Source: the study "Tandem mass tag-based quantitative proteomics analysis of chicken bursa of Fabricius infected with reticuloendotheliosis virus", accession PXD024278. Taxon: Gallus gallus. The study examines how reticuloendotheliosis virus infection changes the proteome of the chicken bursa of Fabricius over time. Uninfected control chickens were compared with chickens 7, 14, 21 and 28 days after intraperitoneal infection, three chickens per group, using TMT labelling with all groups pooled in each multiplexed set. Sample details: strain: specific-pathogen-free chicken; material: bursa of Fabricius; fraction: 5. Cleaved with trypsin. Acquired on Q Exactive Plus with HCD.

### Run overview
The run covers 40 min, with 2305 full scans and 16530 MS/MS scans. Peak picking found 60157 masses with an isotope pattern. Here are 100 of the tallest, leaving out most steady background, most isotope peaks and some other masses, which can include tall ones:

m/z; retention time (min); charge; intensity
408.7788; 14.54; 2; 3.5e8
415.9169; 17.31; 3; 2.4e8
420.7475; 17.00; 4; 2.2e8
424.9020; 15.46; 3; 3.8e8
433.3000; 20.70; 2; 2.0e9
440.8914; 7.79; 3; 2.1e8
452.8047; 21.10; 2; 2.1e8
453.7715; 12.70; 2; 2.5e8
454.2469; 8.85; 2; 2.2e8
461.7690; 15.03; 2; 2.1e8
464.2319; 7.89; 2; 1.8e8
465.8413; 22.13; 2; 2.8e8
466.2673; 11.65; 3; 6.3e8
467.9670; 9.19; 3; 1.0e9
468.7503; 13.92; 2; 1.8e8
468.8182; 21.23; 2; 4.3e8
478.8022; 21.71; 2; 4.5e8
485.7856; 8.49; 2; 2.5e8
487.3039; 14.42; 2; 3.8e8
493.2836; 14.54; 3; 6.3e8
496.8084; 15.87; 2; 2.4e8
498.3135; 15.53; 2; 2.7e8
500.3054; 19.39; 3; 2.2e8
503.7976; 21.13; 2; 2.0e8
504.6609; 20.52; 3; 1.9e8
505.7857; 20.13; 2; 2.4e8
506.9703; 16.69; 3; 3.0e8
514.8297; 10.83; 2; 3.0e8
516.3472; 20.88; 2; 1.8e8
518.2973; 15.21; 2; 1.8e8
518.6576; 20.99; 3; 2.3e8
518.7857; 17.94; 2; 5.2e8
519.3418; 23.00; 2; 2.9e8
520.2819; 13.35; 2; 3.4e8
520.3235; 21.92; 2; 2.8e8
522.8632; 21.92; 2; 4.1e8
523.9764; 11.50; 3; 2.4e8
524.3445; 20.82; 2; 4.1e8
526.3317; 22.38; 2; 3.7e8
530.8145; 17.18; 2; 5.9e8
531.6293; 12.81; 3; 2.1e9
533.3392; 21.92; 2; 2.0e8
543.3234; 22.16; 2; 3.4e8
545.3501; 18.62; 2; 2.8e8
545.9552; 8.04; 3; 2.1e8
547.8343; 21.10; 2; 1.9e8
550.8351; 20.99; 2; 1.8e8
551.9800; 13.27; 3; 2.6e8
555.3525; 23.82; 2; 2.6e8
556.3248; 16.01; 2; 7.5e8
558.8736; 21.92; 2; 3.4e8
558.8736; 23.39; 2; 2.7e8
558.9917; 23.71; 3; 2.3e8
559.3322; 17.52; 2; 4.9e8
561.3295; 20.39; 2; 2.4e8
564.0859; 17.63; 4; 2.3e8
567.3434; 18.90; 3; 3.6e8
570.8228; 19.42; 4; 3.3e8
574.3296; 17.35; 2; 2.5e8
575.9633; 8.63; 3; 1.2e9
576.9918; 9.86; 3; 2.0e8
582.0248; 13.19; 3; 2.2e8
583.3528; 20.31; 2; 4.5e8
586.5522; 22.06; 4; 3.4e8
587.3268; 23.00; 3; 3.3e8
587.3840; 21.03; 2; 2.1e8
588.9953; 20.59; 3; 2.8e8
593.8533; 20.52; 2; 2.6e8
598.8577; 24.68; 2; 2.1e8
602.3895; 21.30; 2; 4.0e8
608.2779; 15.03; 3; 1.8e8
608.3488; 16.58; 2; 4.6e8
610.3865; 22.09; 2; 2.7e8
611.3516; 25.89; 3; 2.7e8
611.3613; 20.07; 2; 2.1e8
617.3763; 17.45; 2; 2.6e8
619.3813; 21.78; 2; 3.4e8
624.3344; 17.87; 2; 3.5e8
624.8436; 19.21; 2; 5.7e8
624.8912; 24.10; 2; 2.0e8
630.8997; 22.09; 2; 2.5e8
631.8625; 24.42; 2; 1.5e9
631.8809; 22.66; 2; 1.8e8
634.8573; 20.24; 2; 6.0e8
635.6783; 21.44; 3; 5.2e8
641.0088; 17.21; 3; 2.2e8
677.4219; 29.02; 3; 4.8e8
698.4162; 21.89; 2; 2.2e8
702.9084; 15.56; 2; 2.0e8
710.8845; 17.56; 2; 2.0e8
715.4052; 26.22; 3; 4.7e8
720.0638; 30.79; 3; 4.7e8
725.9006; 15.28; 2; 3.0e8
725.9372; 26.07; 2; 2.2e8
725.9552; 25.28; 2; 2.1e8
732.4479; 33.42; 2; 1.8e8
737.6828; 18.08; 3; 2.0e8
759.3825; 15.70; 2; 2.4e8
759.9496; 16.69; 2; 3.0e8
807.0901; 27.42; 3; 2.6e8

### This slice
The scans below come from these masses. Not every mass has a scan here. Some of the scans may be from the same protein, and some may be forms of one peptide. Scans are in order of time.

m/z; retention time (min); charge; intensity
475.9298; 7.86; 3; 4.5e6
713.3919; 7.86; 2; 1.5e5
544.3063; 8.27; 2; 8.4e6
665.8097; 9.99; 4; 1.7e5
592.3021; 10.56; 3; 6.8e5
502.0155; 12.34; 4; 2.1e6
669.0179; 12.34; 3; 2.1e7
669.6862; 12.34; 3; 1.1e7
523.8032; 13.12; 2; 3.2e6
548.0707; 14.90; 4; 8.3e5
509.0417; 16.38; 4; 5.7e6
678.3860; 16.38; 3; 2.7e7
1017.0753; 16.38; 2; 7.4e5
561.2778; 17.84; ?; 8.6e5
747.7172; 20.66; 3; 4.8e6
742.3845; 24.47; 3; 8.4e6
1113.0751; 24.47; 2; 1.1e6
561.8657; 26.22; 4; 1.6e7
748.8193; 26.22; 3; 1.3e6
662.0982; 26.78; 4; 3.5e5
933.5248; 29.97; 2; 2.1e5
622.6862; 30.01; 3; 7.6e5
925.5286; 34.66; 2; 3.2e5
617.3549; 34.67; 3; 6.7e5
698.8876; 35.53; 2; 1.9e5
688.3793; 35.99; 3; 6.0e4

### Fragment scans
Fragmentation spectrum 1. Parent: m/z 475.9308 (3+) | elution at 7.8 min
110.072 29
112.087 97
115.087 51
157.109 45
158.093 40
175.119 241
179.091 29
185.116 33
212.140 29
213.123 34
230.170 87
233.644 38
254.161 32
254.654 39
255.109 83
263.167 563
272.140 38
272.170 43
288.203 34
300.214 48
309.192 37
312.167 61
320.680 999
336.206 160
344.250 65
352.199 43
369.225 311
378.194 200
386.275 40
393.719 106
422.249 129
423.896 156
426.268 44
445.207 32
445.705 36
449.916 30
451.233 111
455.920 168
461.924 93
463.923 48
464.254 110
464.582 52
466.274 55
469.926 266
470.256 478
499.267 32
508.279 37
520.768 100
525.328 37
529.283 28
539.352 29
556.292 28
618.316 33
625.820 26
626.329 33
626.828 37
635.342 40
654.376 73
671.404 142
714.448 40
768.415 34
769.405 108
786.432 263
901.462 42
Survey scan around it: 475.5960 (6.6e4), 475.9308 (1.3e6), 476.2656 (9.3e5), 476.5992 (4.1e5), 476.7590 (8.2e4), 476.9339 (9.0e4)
First choice: [+229.1629]-RGLDDDRPPR - high
Protein: Eukaryotic translation initiation factor 3 subunit A (EIF3A, A0A8V0XE72)
Ion assignments: 112.09 imm(R-NH3), 157.11 y1-H2O, 158.09 y1-NH3, 175.12 y1, 185.12 y3^2, 230.17 cleaved tag, 254.16 y2-H2O, 254.65 y4-NH3^2, 263.17 y4^2, 272.17 y2, 312.17 y5-NH3^2, 320.68 y5^2, 336.21 b4^2, 352.20 y3-NH3, 369.23 y3, 378.19 y6^2, 386.28 b1, 393.72 b5^2, 426.27 b2-NH3, 451.23 b6^2, 469.93 prec-H2O^3, 470.26 prec-NH3^3, 525.33 y4, 529.28 b7^2, 539.35 b3-NH3, 654.38 b4-NH3, 671.40 b4, 768.42 b5-H2O, 769.41 b5-NH3, 786.43 b5, 901.46 b6

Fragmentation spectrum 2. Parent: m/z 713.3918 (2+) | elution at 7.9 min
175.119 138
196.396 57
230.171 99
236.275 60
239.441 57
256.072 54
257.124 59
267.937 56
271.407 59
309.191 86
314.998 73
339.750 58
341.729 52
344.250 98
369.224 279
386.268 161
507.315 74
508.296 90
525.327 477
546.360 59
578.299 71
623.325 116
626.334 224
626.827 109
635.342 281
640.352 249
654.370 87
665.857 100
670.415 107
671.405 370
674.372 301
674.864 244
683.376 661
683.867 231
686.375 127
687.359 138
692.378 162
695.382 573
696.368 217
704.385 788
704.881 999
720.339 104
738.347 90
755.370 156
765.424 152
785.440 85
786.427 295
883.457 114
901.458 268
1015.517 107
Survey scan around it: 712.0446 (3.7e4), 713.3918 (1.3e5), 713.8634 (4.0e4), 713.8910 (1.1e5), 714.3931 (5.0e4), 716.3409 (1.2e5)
The same neutral mass as scan 1, in a different charge state and at about the same time. Shared peaks include that scan's b1, b4, b5, b6, y1, y3 and y4.
First choice: [+229.1629]-RGLDDDRPPR - high
Protein: Eukaryotic translation initiation factor 3 subunit A (EIF3A, A0A8V0XE72)
Ion assignments: 175.12 y1, 230.17 cleaved tag, 369.22 y3, 386.27 b1, 507.32 y4-H2O, 508.30 y4-NH3, 525.33 y4, 623.33 y5-NH3, 626.33 b9^2, 640.35 y5, 654.37 b4-NH3, 671.41 b4, 704.39 prec-H2O^2, 704.88 prec-NH3^2, 738.35 y6-NH3, 755.37 y6, 786.43 b5, 883.46 b6-H2O, 901.46 b6

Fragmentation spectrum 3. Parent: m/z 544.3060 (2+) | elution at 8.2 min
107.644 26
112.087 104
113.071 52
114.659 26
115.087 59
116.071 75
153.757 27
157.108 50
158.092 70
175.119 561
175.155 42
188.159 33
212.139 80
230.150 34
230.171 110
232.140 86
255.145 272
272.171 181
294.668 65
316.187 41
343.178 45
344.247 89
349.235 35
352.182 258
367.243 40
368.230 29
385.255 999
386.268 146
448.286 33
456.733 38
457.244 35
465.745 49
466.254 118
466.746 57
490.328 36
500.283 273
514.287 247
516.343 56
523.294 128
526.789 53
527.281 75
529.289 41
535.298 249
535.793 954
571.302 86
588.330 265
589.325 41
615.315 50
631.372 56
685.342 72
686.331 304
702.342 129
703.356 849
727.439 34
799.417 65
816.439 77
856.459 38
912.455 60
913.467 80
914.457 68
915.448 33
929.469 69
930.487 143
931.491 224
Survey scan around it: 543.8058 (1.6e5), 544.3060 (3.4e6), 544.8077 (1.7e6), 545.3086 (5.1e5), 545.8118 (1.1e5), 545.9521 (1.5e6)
First choice: [+229.1629]-RSDDLPR - high
Protein: Eukaryotic translation initiation factor 3 subunit A (EIF3A, A0A8V0XE72)
Ion assignments: 112.09 imm(R-NH3), 157.11 y1-H2O, 158.09 y1-NH3, 175.12 y1, 230.17 cleaved tag, 255.15 y2-NH3, 272.17 y2, 343.18 b4-H2O^2, 352.18 b4^2, 367.24 y3-H2O, 368.23 y3-NH3, 385.26 y3, 386.27 b1, 500.28 y4, 535.30 prec-H2O^2, 535.79 prec-NH3^2, 571.30 b3-NH3, 588.33 b3, 615.32 y5, 685.34 b4-H2O, 686.33 b4-NH3, 702.34 y6, 703.36 b4, 799.42 b5-NH3, 816.44 b5

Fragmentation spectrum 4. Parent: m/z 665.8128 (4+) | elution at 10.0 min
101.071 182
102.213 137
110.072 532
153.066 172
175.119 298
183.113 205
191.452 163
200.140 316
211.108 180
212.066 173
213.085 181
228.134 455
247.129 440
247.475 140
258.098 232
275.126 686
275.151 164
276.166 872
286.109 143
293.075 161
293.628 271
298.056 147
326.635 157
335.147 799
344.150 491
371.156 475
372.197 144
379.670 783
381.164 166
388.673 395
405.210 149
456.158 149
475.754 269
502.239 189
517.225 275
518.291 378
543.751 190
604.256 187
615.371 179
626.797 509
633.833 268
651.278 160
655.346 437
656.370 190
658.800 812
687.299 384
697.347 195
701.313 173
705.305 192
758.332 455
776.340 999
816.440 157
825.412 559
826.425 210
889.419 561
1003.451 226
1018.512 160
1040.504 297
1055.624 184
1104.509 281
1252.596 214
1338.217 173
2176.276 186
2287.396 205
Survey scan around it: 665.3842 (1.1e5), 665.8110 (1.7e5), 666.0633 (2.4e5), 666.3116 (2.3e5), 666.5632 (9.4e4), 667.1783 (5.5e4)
First choice: HHNQSTAINLNNPDSQSM[+15.9949]HLETR - high
Protein: Eukaryotic translation initiation factor 3 subunit A (EIF3A, A0A8V0XE72)
Ion assignments: 101.07 imm(Q), 110.07 imm(H), 175.12 y1, 200.14 IN-CO internal, 213.09 PD internal, 228.13 IN internal, 247.13 a2, 275.13 b2, 276.17 y2, 293.63 b5-H2O^2, 344.15 b6-H2O^2, 371.16 b3-H2O, 379.67 b7-H2O^2, 388.67 b7^2, 405.21 y3, 502.24 b9^2, 517.23 b4, 518.29 y4, 543.75 y9-H2O^2, 604.26 b5, 626.80 y11-CH4SO^2, 655.35 y5, 658.80 y11^2, 687.30 b6-H2O, 705.31 b6, 758.33 b7-H2O, 776.34 b7, 889.42 b8, 1040.50 y9-CH4SO, 1104.51 y9, 1252.60 y11-CH4SO

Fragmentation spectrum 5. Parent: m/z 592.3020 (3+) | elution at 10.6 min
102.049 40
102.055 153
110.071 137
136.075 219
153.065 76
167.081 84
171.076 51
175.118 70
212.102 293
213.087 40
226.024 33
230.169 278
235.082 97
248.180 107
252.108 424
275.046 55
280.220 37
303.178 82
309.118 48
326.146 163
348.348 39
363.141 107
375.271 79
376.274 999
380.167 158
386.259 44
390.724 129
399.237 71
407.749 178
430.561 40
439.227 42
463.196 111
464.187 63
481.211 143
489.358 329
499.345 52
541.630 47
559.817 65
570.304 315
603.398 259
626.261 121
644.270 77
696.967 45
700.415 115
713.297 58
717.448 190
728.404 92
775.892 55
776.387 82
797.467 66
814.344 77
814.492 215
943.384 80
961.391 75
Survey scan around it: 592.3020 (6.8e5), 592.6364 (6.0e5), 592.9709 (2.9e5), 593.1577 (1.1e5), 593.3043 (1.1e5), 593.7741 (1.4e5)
First choice: NHQTYSTEPNNLK[+229.1629] - high
Protein: Large ribosomal subunit protein eL28 (RCJMB04_34p20, Q5F346)
Ion assignments: 102.06 imm(E), 110.07 imm(H), 136.08 imm(Y), 212.10 PN internal, 230.17 cleaved tag, 235.08 b2-NH3, 252.11 b2, 326.15 PNN internal, 363.14 b3-NH3, 376.27 y1, 380.17 b3, 399.24 y5-NH3^2, 407.75 y5^2, 439.23 PNNL internal, 463.20 b4-H2O, 464.19 b4-NH3, 481.21 b4, 489.36 y2, 603.40 y3, 626.26 b5-H2O, 644.27 b5, 700.42 y4-NH3, 713.30 b6-H2O, 717.45 y4, 797.47 y5-NH3, 814.34 b7-H2O, 814.49 y5, 943.38 b8-H2O, 961.39 b8

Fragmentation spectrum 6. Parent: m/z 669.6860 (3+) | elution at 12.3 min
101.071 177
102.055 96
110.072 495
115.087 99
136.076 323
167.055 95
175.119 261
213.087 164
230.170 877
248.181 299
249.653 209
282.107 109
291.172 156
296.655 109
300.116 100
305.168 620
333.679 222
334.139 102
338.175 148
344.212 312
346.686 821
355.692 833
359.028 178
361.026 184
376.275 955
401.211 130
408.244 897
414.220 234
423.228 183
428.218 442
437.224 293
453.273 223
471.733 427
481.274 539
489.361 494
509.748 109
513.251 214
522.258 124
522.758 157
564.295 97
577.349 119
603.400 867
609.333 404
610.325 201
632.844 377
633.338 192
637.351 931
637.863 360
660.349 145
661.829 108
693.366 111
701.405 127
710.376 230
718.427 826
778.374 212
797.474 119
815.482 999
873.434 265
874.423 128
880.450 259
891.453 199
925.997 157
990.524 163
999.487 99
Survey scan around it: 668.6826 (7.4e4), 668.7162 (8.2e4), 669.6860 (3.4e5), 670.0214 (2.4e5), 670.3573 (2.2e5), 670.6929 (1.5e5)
First choice: [+229.1629]-NHQTYSTEPN[+0.9840]NLK[+229.1629] isolated at M+2 - fairly high
Protein: Large ribosomal subunit protein eL28 (RCJMB04_34p20, Q5F346)
Ion assignments: 101.07 imm(Q), 102.06 imm(E), 110.07 imm(H), 136.08 imm(Y), 213.09 PN[+0.9840] internal, 230.17 cleaved tag, 296.66 b3-NH3^2, 305.17 b3^2, 344.21 b1, 346.69 b4-H2O^2, 355.69 b4^2, 376.28 y1, 408.24 y5^2, 428.22 b5-H2O^2, 437.22 b5^2, 453.27 a2, 471.73 b6-H2O^2, 481.27 b2, 489.36 y2, 522.26 b7-H2O^2, 522.76 b7-H2O^2+i, 603.40 y3, 609.33 b3, 701.41 y4-NH3, 710.38 b4, 718.43 y4, 815.48 y5, 873.43 b5

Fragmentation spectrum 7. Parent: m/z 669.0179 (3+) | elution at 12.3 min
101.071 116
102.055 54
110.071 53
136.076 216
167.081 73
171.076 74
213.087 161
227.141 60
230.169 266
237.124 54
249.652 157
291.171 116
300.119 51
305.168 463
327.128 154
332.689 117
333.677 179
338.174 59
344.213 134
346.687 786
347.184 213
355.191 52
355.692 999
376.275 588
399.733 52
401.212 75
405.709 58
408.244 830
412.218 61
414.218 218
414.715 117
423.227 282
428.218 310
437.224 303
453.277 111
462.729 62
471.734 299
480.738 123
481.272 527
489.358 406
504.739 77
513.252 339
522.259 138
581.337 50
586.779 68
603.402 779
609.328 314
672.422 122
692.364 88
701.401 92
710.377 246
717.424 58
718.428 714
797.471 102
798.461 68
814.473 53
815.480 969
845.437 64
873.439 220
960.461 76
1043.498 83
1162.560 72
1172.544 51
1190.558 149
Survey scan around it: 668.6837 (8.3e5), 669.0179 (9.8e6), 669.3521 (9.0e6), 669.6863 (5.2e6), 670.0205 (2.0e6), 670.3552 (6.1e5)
Against scan 5, this peptide measures about 230.15 Da heavier. Shared peaks include that scan's y1, y2 and y3.
First choice: [+229.1629]-NHQTYSTEPN[+0.9840]NLK[+229.1629] - fairly high; or [+229.1629]-NHQTYSTEPNN[+0.9840]LK[+229.1629] - very low
These differ only in where the modification sits.
Protein: Large ribosomal subunit protein eL28 (RCJMB04_34p20, Q5F346)
Ion assignments, assuming the first: 101.07 imm(Q), 102.06 imm(E), 110.07 imm(H), 136.08 imm(Y), 213.09 PN[+0.9840] internal, 230.17 cleaved tag, 305.17 b3^2, 327.13 PN[+0.9840]N internal, 344.21 b1, 346.69 b4-H2O^2, 355.69 b4^2, 376.28 y1, 399.73 y5-NH3^2, 408.24 y5^2, 428.22 b5-H2O^2, 437.22 b5^2, 453.28 a2, 471.73 b6-H2O^2, 480.74 b6^2, 481.27 b2, 489.36 y2, 522.26 b7-H2O^2, 581.34 a3, 586.78 b8-H2O^2, 603.40 y3, 609.33 b3, 692.36 b4-H2O, 701.40 y4-NH3, 710.38 b4, 718.43 y4, 798.46 y5-NH3, 815.48 y5, 873.44 b5, 1162.56 a8, 1172.54 b8-H2O, 1190.56 b8

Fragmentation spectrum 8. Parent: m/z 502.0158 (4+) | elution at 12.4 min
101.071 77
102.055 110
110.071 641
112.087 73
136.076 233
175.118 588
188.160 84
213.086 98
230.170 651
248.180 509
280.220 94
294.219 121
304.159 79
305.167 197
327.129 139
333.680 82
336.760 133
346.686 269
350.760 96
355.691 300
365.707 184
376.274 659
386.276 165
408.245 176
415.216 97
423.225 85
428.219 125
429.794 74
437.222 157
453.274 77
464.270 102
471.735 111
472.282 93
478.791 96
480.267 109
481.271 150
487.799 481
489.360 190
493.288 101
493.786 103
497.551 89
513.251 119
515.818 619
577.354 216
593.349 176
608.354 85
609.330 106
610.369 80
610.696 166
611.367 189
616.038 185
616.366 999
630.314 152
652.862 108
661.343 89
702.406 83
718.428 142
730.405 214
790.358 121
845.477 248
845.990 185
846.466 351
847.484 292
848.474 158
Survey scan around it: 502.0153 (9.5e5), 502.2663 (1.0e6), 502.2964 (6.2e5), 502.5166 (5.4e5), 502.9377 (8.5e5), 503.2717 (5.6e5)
The same neutral mass as scan 7, in a different charge state and at about the same time. A modification may sit on another residue here, which would move the fragments between the two sites. Recurring here: that scan's b3, b3^2, b4^2, b5^2, y1, y2, y4 and y5^2.
First choice: [+229.1629]-NHQTYSTEPNN[+0.9840]LK[+229.1629] - low; or [+229.1629]-NHQTYSTEPN[+0.9840]NLK[+229.1629] - low
Protein: Large ribosomal subunit protein eL28 (RCJMB04_34p20, Q5F346)
Ion assignments, assuming the first: 101.07 imm(Q), 102.06 imm(E), 110.07 imm(H), 136.08 imm(Y), 230.17 cleaved tag, 305.17 b3^2, 327.13 PNN[+0.9840] internal, 346.69 b4-H2O^2, 355.69 b4^2, 376.27 y1, 408.25 y5^2, 428.22 b5-H2O^2, 437.22 b5^2, 453.27 a2, 471.74 b6-H2O^2, 481.27 b2, 489.36 y2, 609.33 b3, 718.43 y4

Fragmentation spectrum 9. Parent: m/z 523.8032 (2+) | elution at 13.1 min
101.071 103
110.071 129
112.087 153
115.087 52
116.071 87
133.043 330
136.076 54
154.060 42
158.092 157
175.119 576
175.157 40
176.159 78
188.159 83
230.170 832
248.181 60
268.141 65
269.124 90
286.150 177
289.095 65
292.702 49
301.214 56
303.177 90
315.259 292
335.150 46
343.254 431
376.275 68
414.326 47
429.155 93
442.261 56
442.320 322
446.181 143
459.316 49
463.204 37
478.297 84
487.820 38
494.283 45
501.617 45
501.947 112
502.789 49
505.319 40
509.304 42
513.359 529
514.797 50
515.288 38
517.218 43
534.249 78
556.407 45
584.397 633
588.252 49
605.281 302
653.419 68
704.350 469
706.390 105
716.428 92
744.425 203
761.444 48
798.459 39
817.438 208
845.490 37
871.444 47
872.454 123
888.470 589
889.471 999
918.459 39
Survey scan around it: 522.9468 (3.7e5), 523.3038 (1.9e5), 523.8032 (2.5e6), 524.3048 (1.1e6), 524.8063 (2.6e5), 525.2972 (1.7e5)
First choice: [+229.1629]-LVAAC[+57.0215]QR - high
Protein: DNA helicase (A0A8V0X742)
Ion assignments: 101.07 imm(Q), 112.09 imm(R-NH3), 133.04 imm(C(cam)), 158.09 y1-NH3, 175.12 y1, 230.17 cleaved tag, 286.15 y2-NH3, 289.10 C[+57.0215]Q internal, 303.18 y2, 315.26 a1, 343.25 b1, 414.33 a2, 442.32 b2, 446.18 y3-NH3, 463.20 y3, 513.36 b3, 514.80 prec-H2O^2, 515.29 prec-NH3^2, 517.22 y4-NH3, 534.25 y4, 584.40 b4, 588.25 y5-NH3, 605.28 y5, 704.35 y6, 716.43 a5, 744.43 b5

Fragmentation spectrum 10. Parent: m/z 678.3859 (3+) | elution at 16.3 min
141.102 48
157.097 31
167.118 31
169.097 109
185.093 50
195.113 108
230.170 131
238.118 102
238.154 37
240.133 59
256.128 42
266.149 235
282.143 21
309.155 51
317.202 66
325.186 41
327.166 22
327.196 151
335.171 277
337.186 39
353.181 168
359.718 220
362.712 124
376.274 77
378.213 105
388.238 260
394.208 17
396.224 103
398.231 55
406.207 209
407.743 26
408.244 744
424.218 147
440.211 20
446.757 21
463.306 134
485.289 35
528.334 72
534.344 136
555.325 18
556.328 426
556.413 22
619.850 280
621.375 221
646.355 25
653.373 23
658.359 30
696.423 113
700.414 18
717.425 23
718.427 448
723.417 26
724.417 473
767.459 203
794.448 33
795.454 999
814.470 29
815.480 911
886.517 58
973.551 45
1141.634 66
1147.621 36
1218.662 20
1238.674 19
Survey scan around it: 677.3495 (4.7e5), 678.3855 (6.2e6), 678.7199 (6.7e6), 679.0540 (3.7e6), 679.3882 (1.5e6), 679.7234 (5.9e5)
First choice: [+229.1629]-SAPAPAAPPASAPPSASK[+229.1629] - high
Protein: Eukaryotic translation initiation factor 3 subunit A (EIF3A, A0A8V0XE72)
Ion assignments: 141.10 AP-CO internal, 157.10 PS-CO internal, 167.12 PP-CO internal, 169.10 AP internal, 185.09 PS internal, 195.11 PP internal, 230.17 cleaved tag, 238.12 PAS-H2O internal, 240.13 APA internal, 256.13 PAS internal, 266.15 PAP internal, 282.14 PPS internal, 317.20 b1, 327.17 PASA internal, 337.19 APAP internal, 353.18 PPAS internal, 359.72 y5^2, 376.27 y1, 388.24 b2, 408.24 y6^2, 424.22 PPASA internal, 440.21 PPSAS internal, 463.31 y2, 485.29 b3, 528.33 a4, 534.34 y3, 556.33 b4, 619.85 y11^2, 621.38 y4, 696.42 a6, 700.41 y5-H2O, 718.43 y5, 724.42 b6, 767.46 a7, 795.45 b7, 815.48 y6, 886.52 y7, 973.55 y8, 1141.63 y10, 1147.62 b11, 1218.66 b12

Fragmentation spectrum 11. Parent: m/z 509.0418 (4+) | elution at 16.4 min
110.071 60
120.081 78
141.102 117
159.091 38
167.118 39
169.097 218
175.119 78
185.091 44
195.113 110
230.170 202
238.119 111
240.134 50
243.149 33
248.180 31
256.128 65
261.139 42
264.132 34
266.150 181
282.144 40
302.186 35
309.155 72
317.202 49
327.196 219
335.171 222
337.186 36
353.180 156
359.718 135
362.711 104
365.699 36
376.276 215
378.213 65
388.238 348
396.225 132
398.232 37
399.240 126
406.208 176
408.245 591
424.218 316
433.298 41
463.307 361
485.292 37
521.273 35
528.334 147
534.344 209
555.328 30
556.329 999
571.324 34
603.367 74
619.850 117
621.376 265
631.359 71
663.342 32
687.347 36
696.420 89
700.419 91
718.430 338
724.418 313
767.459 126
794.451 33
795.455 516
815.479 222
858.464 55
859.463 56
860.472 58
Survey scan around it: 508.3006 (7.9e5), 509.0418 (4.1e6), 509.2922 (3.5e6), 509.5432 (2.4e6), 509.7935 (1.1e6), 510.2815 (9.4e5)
The same neutral mass as scan 10, at another charge and at about the same time. The peaks in common include scan 10's y2, y3, y4, y5, y5^2, y6, y6^2 and y11^2.
First choice: [+229.1629]-SAPAPAAPPASAPPSASK[+229.1629] - high
Protein: Eukaryotic translation initiation factor 3 subunit A (EIF3A, A0A8V0XE72)
Ion assignments: 141.10 AP-CO internal, 167.12 PP-CO internal, 169.10 AP internal, 185.09 PS internal, 195.11 PP internal, 230.17 cleaved tag, 238.12 PAS-H2O internal, 240.13 APA internal, 256.13 PAS internal, 264.13 PPS-H2O internal, 266.15 PAP internal, 282.14 PPS internal, 302.19 y4-H2O^2, 317.20 b1, 337.19 APAP internal, 353.18 PPAS internal, 359.72 y5^2, 376.28 y1, 388.24 b2, 399.24 y6-H2O^2, 408.25 y6^2, 424.22 PPASA internal, 463.31 y2, 485.29 b3, 521.27 PPASAP internal, 528.33 a4, 534.34 y3, 556.33 b4, 571.32 y10^2, 603.37 y4-H2O, 619.85 y11^2, 621.38 y4, 696.42 a6, 700.42 y5-H2O, 718.43 y5, 724.42 b6, 767.46 a7, 795.46 b7, 815.48 y6

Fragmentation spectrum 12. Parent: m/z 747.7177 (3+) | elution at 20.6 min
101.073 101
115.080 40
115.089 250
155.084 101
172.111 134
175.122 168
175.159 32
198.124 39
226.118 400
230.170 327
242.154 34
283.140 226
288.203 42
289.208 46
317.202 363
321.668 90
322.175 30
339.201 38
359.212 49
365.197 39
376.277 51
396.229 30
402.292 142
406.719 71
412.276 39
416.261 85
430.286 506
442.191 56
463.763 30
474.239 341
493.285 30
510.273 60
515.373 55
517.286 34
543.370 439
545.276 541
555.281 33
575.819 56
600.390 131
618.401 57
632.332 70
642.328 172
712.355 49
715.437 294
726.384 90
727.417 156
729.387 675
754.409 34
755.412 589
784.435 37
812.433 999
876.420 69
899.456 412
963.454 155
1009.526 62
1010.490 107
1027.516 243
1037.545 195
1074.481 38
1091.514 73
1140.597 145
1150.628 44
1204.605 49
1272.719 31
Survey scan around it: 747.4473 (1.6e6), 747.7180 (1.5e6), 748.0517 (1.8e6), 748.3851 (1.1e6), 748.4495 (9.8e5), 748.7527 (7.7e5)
First choice: [+229.1629]-EDAPLGPQLQSM[+15.9949]PSEQIR - high
Protein: Eukaryotic translation initiation factor 3 subunit A (EIF3A, A0A8V0XE72)
Ion assignments: 198.12 PQ-CO internal, 226.12 PQ internal, 230.17 cleaved tag, 283.14 GPQ internal, 288.20 y2, 339.20 PQL internal, 359.21 b1, 365.20 y6^2, 416.26 y3, 442.19 PSEQ internal, 474.24 b2, 517.29 a3, 545.28 b3, 632.33 y5, 642.33 b4, 712.36 y6-NH3, 726.38 prec-CH4SO^3, 727.42 a5, 729.39 y6, 755.41 b5, 784.44 a6, 812.43 b6, 876.42 y7, 899.46 y8-CH4SO, 963.45 y8, 1027.52 y9-CH4SO, 1037.55 b8, 1074.48 y9-NH3, 1091.51 y9, 1140.60 y10-CH4SO, 1150.63 b9, 1204.61 y10

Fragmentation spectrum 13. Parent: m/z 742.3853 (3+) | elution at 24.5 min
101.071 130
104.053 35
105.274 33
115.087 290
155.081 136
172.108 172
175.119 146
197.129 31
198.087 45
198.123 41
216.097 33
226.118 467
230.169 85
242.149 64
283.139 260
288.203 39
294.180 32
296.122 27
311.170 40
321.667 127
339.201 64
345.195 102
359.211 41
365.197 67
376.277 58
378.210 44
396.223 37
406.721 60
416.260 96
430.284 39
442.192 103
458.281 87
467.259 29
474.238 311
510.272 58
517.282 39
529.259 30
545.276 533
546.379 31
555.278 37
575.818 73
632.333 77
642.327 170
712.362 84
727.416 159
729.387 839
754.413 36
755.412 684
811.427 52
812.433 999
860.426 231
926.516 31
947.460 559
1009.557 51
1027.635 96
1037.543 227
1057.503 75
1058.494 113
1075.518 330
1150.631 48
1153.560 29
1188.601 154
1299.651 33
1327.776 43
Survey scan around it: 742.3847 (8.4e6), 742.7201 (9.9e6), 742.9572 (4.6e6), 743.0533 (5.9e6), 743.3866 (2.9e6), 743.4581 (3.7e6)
Against scan 12, this peptide measures about 16.00 Da lighter. The peaks in common include scan 12's b6, b8, b9, y2, y3, y5, y6 and y6^2. Shifted by that mass: scan 12's y7 to 860.43, y8 to 947.46, y9 to 1075.52, y10 to 1188.60.
First choice: [+229.1629]-EDAPLGPQLQSMPSEQIR - high
Protein: Eukaryotic translation initiation factor 3 subunit A (EIF3A, A0A8V0XE72)
Ion assignments: 101.07 imm(Q), 104.05 imm(M), 155.08 GP internal, 175.12 y1, 198.09 QS-H2O internal, 198.12 PQ-CO internal, 216.10 QS internal, 226.12 PQ internal, 230.17 cleaved tag, 242.15 QL internal, 283.14 GPQ internal, 288.20 y2, 339.20 PQL internal, 359.21 b1, 365.20 y6^2, 396.22 LGPQ internal, 416.26 y3, 442.19 PSEQ internal, 467.26 PQLQ internal, 474.24 b2, 517.28 a3, 529.26 y9-H2O^2, 545.28 b3, 555.28 PSEQI internal, 632.33 y5, 642.33 b4, 712.36 y6-NH3, 727.42 a5, 729.39 y6, 755.41 b5, 812.43 b6, 860.43 y7, 947.46 y8, 1037.54 b8, 1057.50 y9-H2O, 1058.49 y9-NH3, 1075.52 y9, 1150.63 b9, 1188.60 y10

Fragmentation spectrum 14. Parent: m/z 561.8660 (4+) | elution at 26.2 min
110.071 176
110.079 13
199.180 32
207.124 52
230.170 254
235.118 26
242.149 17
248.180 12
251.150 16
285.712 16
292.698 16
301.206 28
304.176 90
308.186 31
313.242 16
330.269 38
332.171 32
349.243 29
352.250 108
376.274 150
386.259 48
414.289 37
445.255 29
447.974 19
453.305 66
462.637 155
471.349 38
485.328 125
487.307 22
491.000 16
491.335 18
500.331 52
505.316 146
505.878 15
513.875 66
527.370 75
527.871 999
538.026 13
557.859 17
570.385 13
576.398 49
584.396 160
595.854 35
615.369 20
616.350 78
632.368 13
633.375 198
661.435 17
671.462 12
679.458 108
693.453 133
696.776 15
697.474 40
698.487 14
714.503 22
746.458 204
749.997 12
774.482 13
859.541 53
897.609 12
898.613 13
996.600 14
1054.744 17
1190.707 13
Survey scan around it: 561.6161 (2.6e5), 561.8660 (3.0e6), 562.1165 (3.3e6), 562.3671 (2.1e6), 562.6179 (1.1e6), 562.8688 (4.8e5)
First choice: [+229.1629]-ALAVIK[+229.1629]PPHLLQEK[+229.1629] - high
Protein: Eukaryotic translation initiation factor 3 subunit A (EIF3A, A0A8V0XE72)
Ion assignments: 110.07 imm(H), 207.12 PH-CO internal, 230.17 cleaved tag, 235.12 PH internal, 242.15 LQ internal, 251.15 HL internal, 301.21 b1, 308.19 y3-H2O^2, 332.17 PPH internal, 376.27 y1, 414.29 b2, 445.26 PPHL internal, 462.64 b9^3, 471.35 IK[+229.1629] internal, 485.33 b3, 487.31 y2-H2O, 500.33 b10^3, 505.32 y2, 527.87 b6^2, 538.03 b11^3, 576.40 b7^2, 584.40 b4, 595.85 y8^2, 615.37 y3-H2O, 616.35 y3-NH3, 633.38 y3, 693.45 b9^2, 697.47 b5, 746.46 y4, 750.00 b10^2, 774.48 y9^2, 859.54 y5, 996.60 y6, 1054.74 b6, 1190.71 y8

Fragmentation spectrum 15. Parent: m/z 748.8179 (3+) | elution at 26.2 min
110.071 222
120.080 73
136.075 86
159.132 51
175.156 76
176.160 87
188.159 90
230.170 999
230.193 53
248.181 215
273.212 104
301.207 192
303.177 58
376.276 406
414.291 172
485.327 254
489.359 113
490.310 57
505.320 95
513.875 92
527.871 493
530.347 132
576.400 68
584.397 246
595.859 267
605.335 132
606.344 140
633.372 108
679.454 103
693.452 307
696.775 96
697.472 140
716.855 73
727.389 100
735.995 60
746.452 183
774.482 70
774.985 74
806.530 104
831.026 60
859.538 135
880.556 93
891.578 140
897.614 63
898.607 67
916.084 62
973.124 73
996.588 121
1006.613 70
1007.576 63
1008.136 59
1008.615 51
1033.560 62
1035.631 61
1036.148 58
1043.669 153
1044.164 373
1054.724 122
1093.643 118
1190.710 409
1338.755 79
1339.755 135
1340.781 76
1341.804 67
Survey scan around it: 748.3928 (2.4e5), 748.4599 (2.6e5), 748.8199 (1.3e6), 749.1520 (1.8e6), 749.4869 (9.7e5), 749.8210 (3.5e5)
Same neutral mass as scan 14, at another charge and at about the same time. Recurring here: that scan's y2, y3, y4, y5, y6, y8, y8^2 and y9^2.
First choice: [+229.1629]-ALAVIK[+229.1629]PPHLLQEK[+229.1629] - high
Protein: Eukaryotic translation initiation factor 3 subunit A (EIF3A, A0A8V0XE72)
Ion assignments: 110.07 imm(H), 230.17 cleaved tag, 273.21 a1, 301.21 b1, 376.28 y1, 414.29 b2, 485.33 b3, 505.32 y2, 527.87 b6^2, 576.40 b7^2, 584.40 b4, 595.86 y8^2, 633.37 y3, 693.45 b9^2, 697.47 b5, 746.45 y4, 774.48 y9^2, 774.99 y9^2+i, 806.53 b11^2, 831.03 y10^2, 859.54 y5, 880.56 y11^2, 916.08 y12^2, 996.59 y6, 1054.72 b6, 1093.64 y7, 1190.71 y8

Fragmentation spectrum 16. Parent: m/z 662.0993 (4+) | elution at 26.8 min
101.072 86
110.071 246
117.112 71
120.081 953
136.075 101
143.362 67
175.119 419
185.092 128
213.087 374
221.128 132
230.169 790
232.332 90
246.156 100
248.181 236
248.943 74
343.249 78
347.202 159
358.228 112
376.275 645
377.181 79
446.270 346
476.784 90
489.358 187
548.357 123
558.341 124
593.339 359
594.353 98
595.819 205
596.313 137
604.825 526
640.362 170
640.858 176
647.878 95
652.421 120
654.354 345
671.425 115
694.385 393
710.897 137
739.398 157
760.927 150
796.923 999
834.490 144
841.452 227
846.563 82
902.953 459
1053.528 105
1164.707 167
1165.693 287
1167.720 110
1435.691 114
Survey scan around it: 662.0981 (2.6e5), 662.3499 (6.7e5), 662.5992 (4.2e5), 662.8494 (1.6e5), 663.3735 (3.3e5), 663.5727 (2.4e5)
First choice: [+229.1629]-HGLARPEMSVIGDPDFTFVTAR - high
Protein: DNA helicase (A0A8V0X742)
Ion assignments: 110.07 imm(H), 120.08 imm(F), 175.12 y1, 185.09 DP-CO internal, 213.09 DP internal, 230.17 cleaved tag, 246.16 y2, 347.20 y3, 446.27 y4, 593.34 y5, 595.82 b9-H2O^2, 596.31 b9-NH3^2, 604.83 b9^2, 654.35 b10^2, 694.39 y6, 710.90 b11^2, 739.40 b12^2, 796.92 b13^2, 841.45 y7, 902.95 b15^2, 1053.53 y9

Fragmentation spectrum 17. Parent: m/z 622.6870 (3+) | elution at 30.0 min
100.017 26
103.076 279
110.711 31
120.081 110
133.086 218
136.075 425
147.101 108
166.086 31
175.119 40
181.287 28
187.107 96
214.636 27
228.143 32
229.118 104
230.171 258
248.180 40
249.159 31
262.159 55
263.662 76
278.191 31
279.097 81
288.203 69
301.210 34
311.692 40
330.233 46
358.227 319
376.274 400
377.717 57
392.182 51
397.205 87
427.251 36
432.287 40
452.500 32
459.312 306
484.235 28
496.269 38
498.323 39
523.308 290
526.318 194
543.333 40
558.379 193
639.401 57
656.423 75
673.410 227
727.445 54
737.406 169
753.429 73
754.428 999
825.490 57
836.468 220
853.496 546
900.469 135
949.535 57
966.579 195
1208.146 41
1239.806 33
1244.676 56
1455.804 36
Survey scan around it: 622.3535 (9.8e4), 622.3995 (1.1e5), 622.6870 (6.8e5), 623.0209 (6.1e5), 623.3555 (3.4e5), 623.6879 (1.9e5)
First choice: [+229.1629]-QPALDVLYDVM[+15.9949]K[+229.1629] - high
Protein: Eukaryotic translation initiation factor 3 subunit A (EIF3A, A0A8V0XE72)
Ion assignments: 136.08 imm(Y), 229.12 LD internal, 230.17 cleaved tag, 262.16 y2^2, 279.10 YD internal, 311.69 y3^2, 330.23 a1, 358.23 b1, 376.27 y1, 392.18 LYD internal, 397.21 PALD internal, 459.31 y2-CH4SO, 498.32 a3, 523.31 y2, 526.32 b3, 558.38 y3-CH4SO, 639.40 b4, 673.41 y4-CH4SO, 737.41 y4, 754.43 b5, 836.47 b6-NH3, 853.50 b6, 900.47 y5, 966.58 b7, 1244.68 b9

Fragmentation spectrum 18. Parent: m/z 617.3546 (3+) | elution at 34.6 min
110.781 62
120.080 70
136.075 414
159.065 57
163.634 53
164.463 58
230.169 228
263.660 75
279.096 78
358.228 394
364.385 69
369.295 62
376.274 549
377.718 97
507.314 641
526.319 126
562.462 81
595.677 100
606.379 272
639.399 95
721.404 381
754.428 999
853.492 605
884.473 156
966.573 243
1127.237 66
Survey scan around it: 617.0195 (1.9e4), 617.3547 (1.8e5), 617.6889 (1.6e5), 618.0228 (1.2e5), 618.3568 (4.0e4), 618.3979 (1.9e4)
Against scan 17, the neutral mass is about 16.00 Da lighter. The peaks in common include that scan's b1, b3, b4, b5, b6, b7 and y1. Moved by the same mass: scan 17's y2 to 507.31, y4 to 721.40, y5 to 884.47.
First choice: [+229.1629]-QPALDVLYDVMK[+229.1629] - high
Protein: Eukaryotic translation initiation factor 3 subunit A (EIF3A, A0A8V0XE72)
Ion assignments: 136.08 imm(Y), 230.17 cleaved tag, 279.10 YD internal, 358.23 b1, 376.27 y1, 507.31 y2, 526.32 b3, 606.38 y3, 639.40 b4, 721.40 y4, 754.43 b5, 853.49 b6, 884.47 y5, 966.57 b7

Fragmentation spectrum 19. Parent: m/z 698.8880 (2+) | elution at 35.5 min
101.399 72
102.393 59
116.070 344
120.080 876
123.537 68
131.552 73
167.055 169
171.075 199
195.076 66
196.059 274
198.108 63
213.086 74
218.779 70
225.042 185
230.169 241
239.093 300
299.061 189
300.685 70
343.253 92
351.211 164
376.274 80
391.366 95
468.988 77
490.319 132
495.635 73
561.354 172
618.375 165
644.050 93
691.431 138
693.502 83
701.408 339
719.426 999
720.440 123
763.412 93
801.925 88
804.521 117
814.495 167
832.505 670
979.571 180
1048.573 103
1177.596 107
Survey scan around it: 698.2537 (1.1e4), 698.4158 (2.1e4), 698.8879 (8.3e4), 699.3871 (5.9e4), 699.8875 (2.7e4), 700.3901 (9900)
First choice: [+229.1629]-LFAGTIFSTNP - high
Protein: Proline dehydrogenase (PRODH, F1NRZ9)
Ion assignments: 116.07 y1, 120.08 imm(F), 213.09 y2-NH3, 230.17 cleaved tag, 343.25 b1, 490.32 b2, 561.35 b3, 618.38 b4, 691.43 a5, 701.41 b5-H2O, 719.43 b5, 814.50 b6-H2O, 832.51 b6, 979.57 b7

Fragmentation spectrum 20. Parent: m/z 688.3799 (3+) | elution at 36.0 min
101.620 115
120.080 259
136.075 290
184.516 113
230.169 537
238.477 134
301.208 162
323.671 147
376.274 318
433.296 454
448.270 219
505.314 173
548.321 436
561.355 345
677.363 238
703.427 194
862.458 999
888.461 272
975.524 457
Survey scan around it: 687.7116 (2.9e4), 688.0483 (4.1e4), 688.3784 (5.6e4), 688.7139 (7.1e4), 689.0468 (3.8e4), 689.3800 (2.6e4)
First choice: [+229.1629]-AFIWDLISPNEN[+0.9840]GK[+229.1629] - high
Protein: DNA helicase (A0A8V0X742)
Ion assignments: 120.08 imm(F), 230.17 cleaved tag, 301.21 b1, 376.27 y1, 433.30 y2, 448.27 b2, 548.32 y3, 561.36 b3, 677.36 y4, 862.46 b5, 888.46 y6

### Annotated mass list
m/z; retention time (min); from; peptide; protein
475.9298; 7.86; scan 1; [+229.1629]-RGLDDDRPPR; EIF3A
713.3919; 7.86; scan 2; [+229.1629]-RGLDDDRPPR; EIF3A
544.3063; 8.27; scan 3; [+229.1629]-RSDDLPR; EIF3A
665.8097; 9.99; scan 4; HHNQSTAINLNNPDSQSM[+15.9949]HLETR; EIF3A
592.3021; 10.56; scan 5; NHQTYSTEPNNLK[+229.1629]; Large ribosomal subunit protein eL28 (Q5F346)
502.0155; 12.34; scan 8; [+229.1629]-NHQTYSTEPNN[+0.9840]LK[+229.1629] (uncertain); Large ribosomal subunit protein eL28 (Q5F346)
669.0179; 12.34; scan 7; [+229.1629]-NHQTYSTEPN[+0.9840]NLK[+229.1629] (site uncertain); Large ribosomal subunit protein eL28 (Q5F346)
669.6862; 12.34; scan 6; [+229.1629]-NHQTYSTEPN[+0.9840]NLK[+229.1629] isolated at M+2; Large ribosomal subunit protein eL28 (Q5F346)
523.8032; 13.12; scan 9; [+229.1629]-LVAAC[+57.0215]QR; DNA helicase (A0A8V0X742)
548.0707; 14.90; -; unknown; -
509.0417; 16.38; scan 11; [+229.1629]-SAPAPAAPPASAPPSASK[+229.1629]; EIF3A
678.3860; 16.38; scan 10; [+229.1629]-SAPAPAAPPASAPPSASK[+229.1629]; EIF3A
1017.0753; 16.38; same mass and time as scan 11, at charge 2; [+229.1629]-SAPAPAAPPASAPPSASK[+229.1629]; EIF3A
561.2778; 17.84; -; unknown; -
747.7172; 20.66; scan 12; [+229.1629]-EDAPLGPQLQSM[+15.9949]PSEQIR; EIF3A
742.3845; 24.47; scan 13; [+229.1629]-EDAPLGPQLQSMPSEQIR; EIF3A
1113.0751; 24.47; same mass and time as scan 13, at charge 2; [+229.1629]-EDAPLGPQLQSMPSEQIR; EIF3A
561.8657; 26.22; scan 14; [+229.1629]-ALAVIK[+229.1629]PPHLLQEK[+229.1629]; EIF3A
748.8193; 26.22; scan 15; [+229.1629]-ALAVIK[+229.1629]PPHLLQEK[+229.1629]; EIF3A
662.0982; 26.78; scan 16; [+229.1629]-HGLARPEMSVIGDPDFTFVTAR; DNA helicase (A0A8V0X742)
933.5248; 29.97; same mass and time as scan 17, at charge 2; [+229.1629]-QPALDVLYDVM[+15.9949]K[+229.1629]; EIF3A
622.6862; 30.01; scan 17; [+229.1629]-QPALDVLYDVM[+15.9949]K[+229.1629]; EIF3A
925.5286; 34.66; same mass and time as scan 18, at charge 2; [+229.1629]-QPALDVLYDVMK[+229.1629]; EIF3A
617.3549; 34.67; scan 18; [+229.1629]-QPALDVLYDVMK[+229.1629]; EIF3A
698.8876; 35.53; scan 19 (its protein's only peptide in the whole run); [+229.1629]-LFAGTIFSTNP; PRODH (rests on one peptide)
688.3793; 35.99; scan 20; [+229.1629]-AFIWDLISPNEN[+0.9840]GK[+229.1629]; DNA helicase (A0A8V0X742)

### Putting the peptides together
- Scans 1, 2, 3, 4, 10, 11, 12, 13, 14, 15, 17 and 18: 7 peptides of Eukaryotic translation initiation factor 3 subunit A (EIF3A, A0A8V0XE72). These scans cover residues 25-36, 211-233, 503-520, 533-546, 940-946, 1105-1114 and 1338-1355 of its 1394 residues.
- Scans 9, 16 and 20: 3 peptides of DNA helicase (A0A8V0X742). These scans cover residues 1420-1433, 1663-1669 and 1851-1872 of its 2005 residues.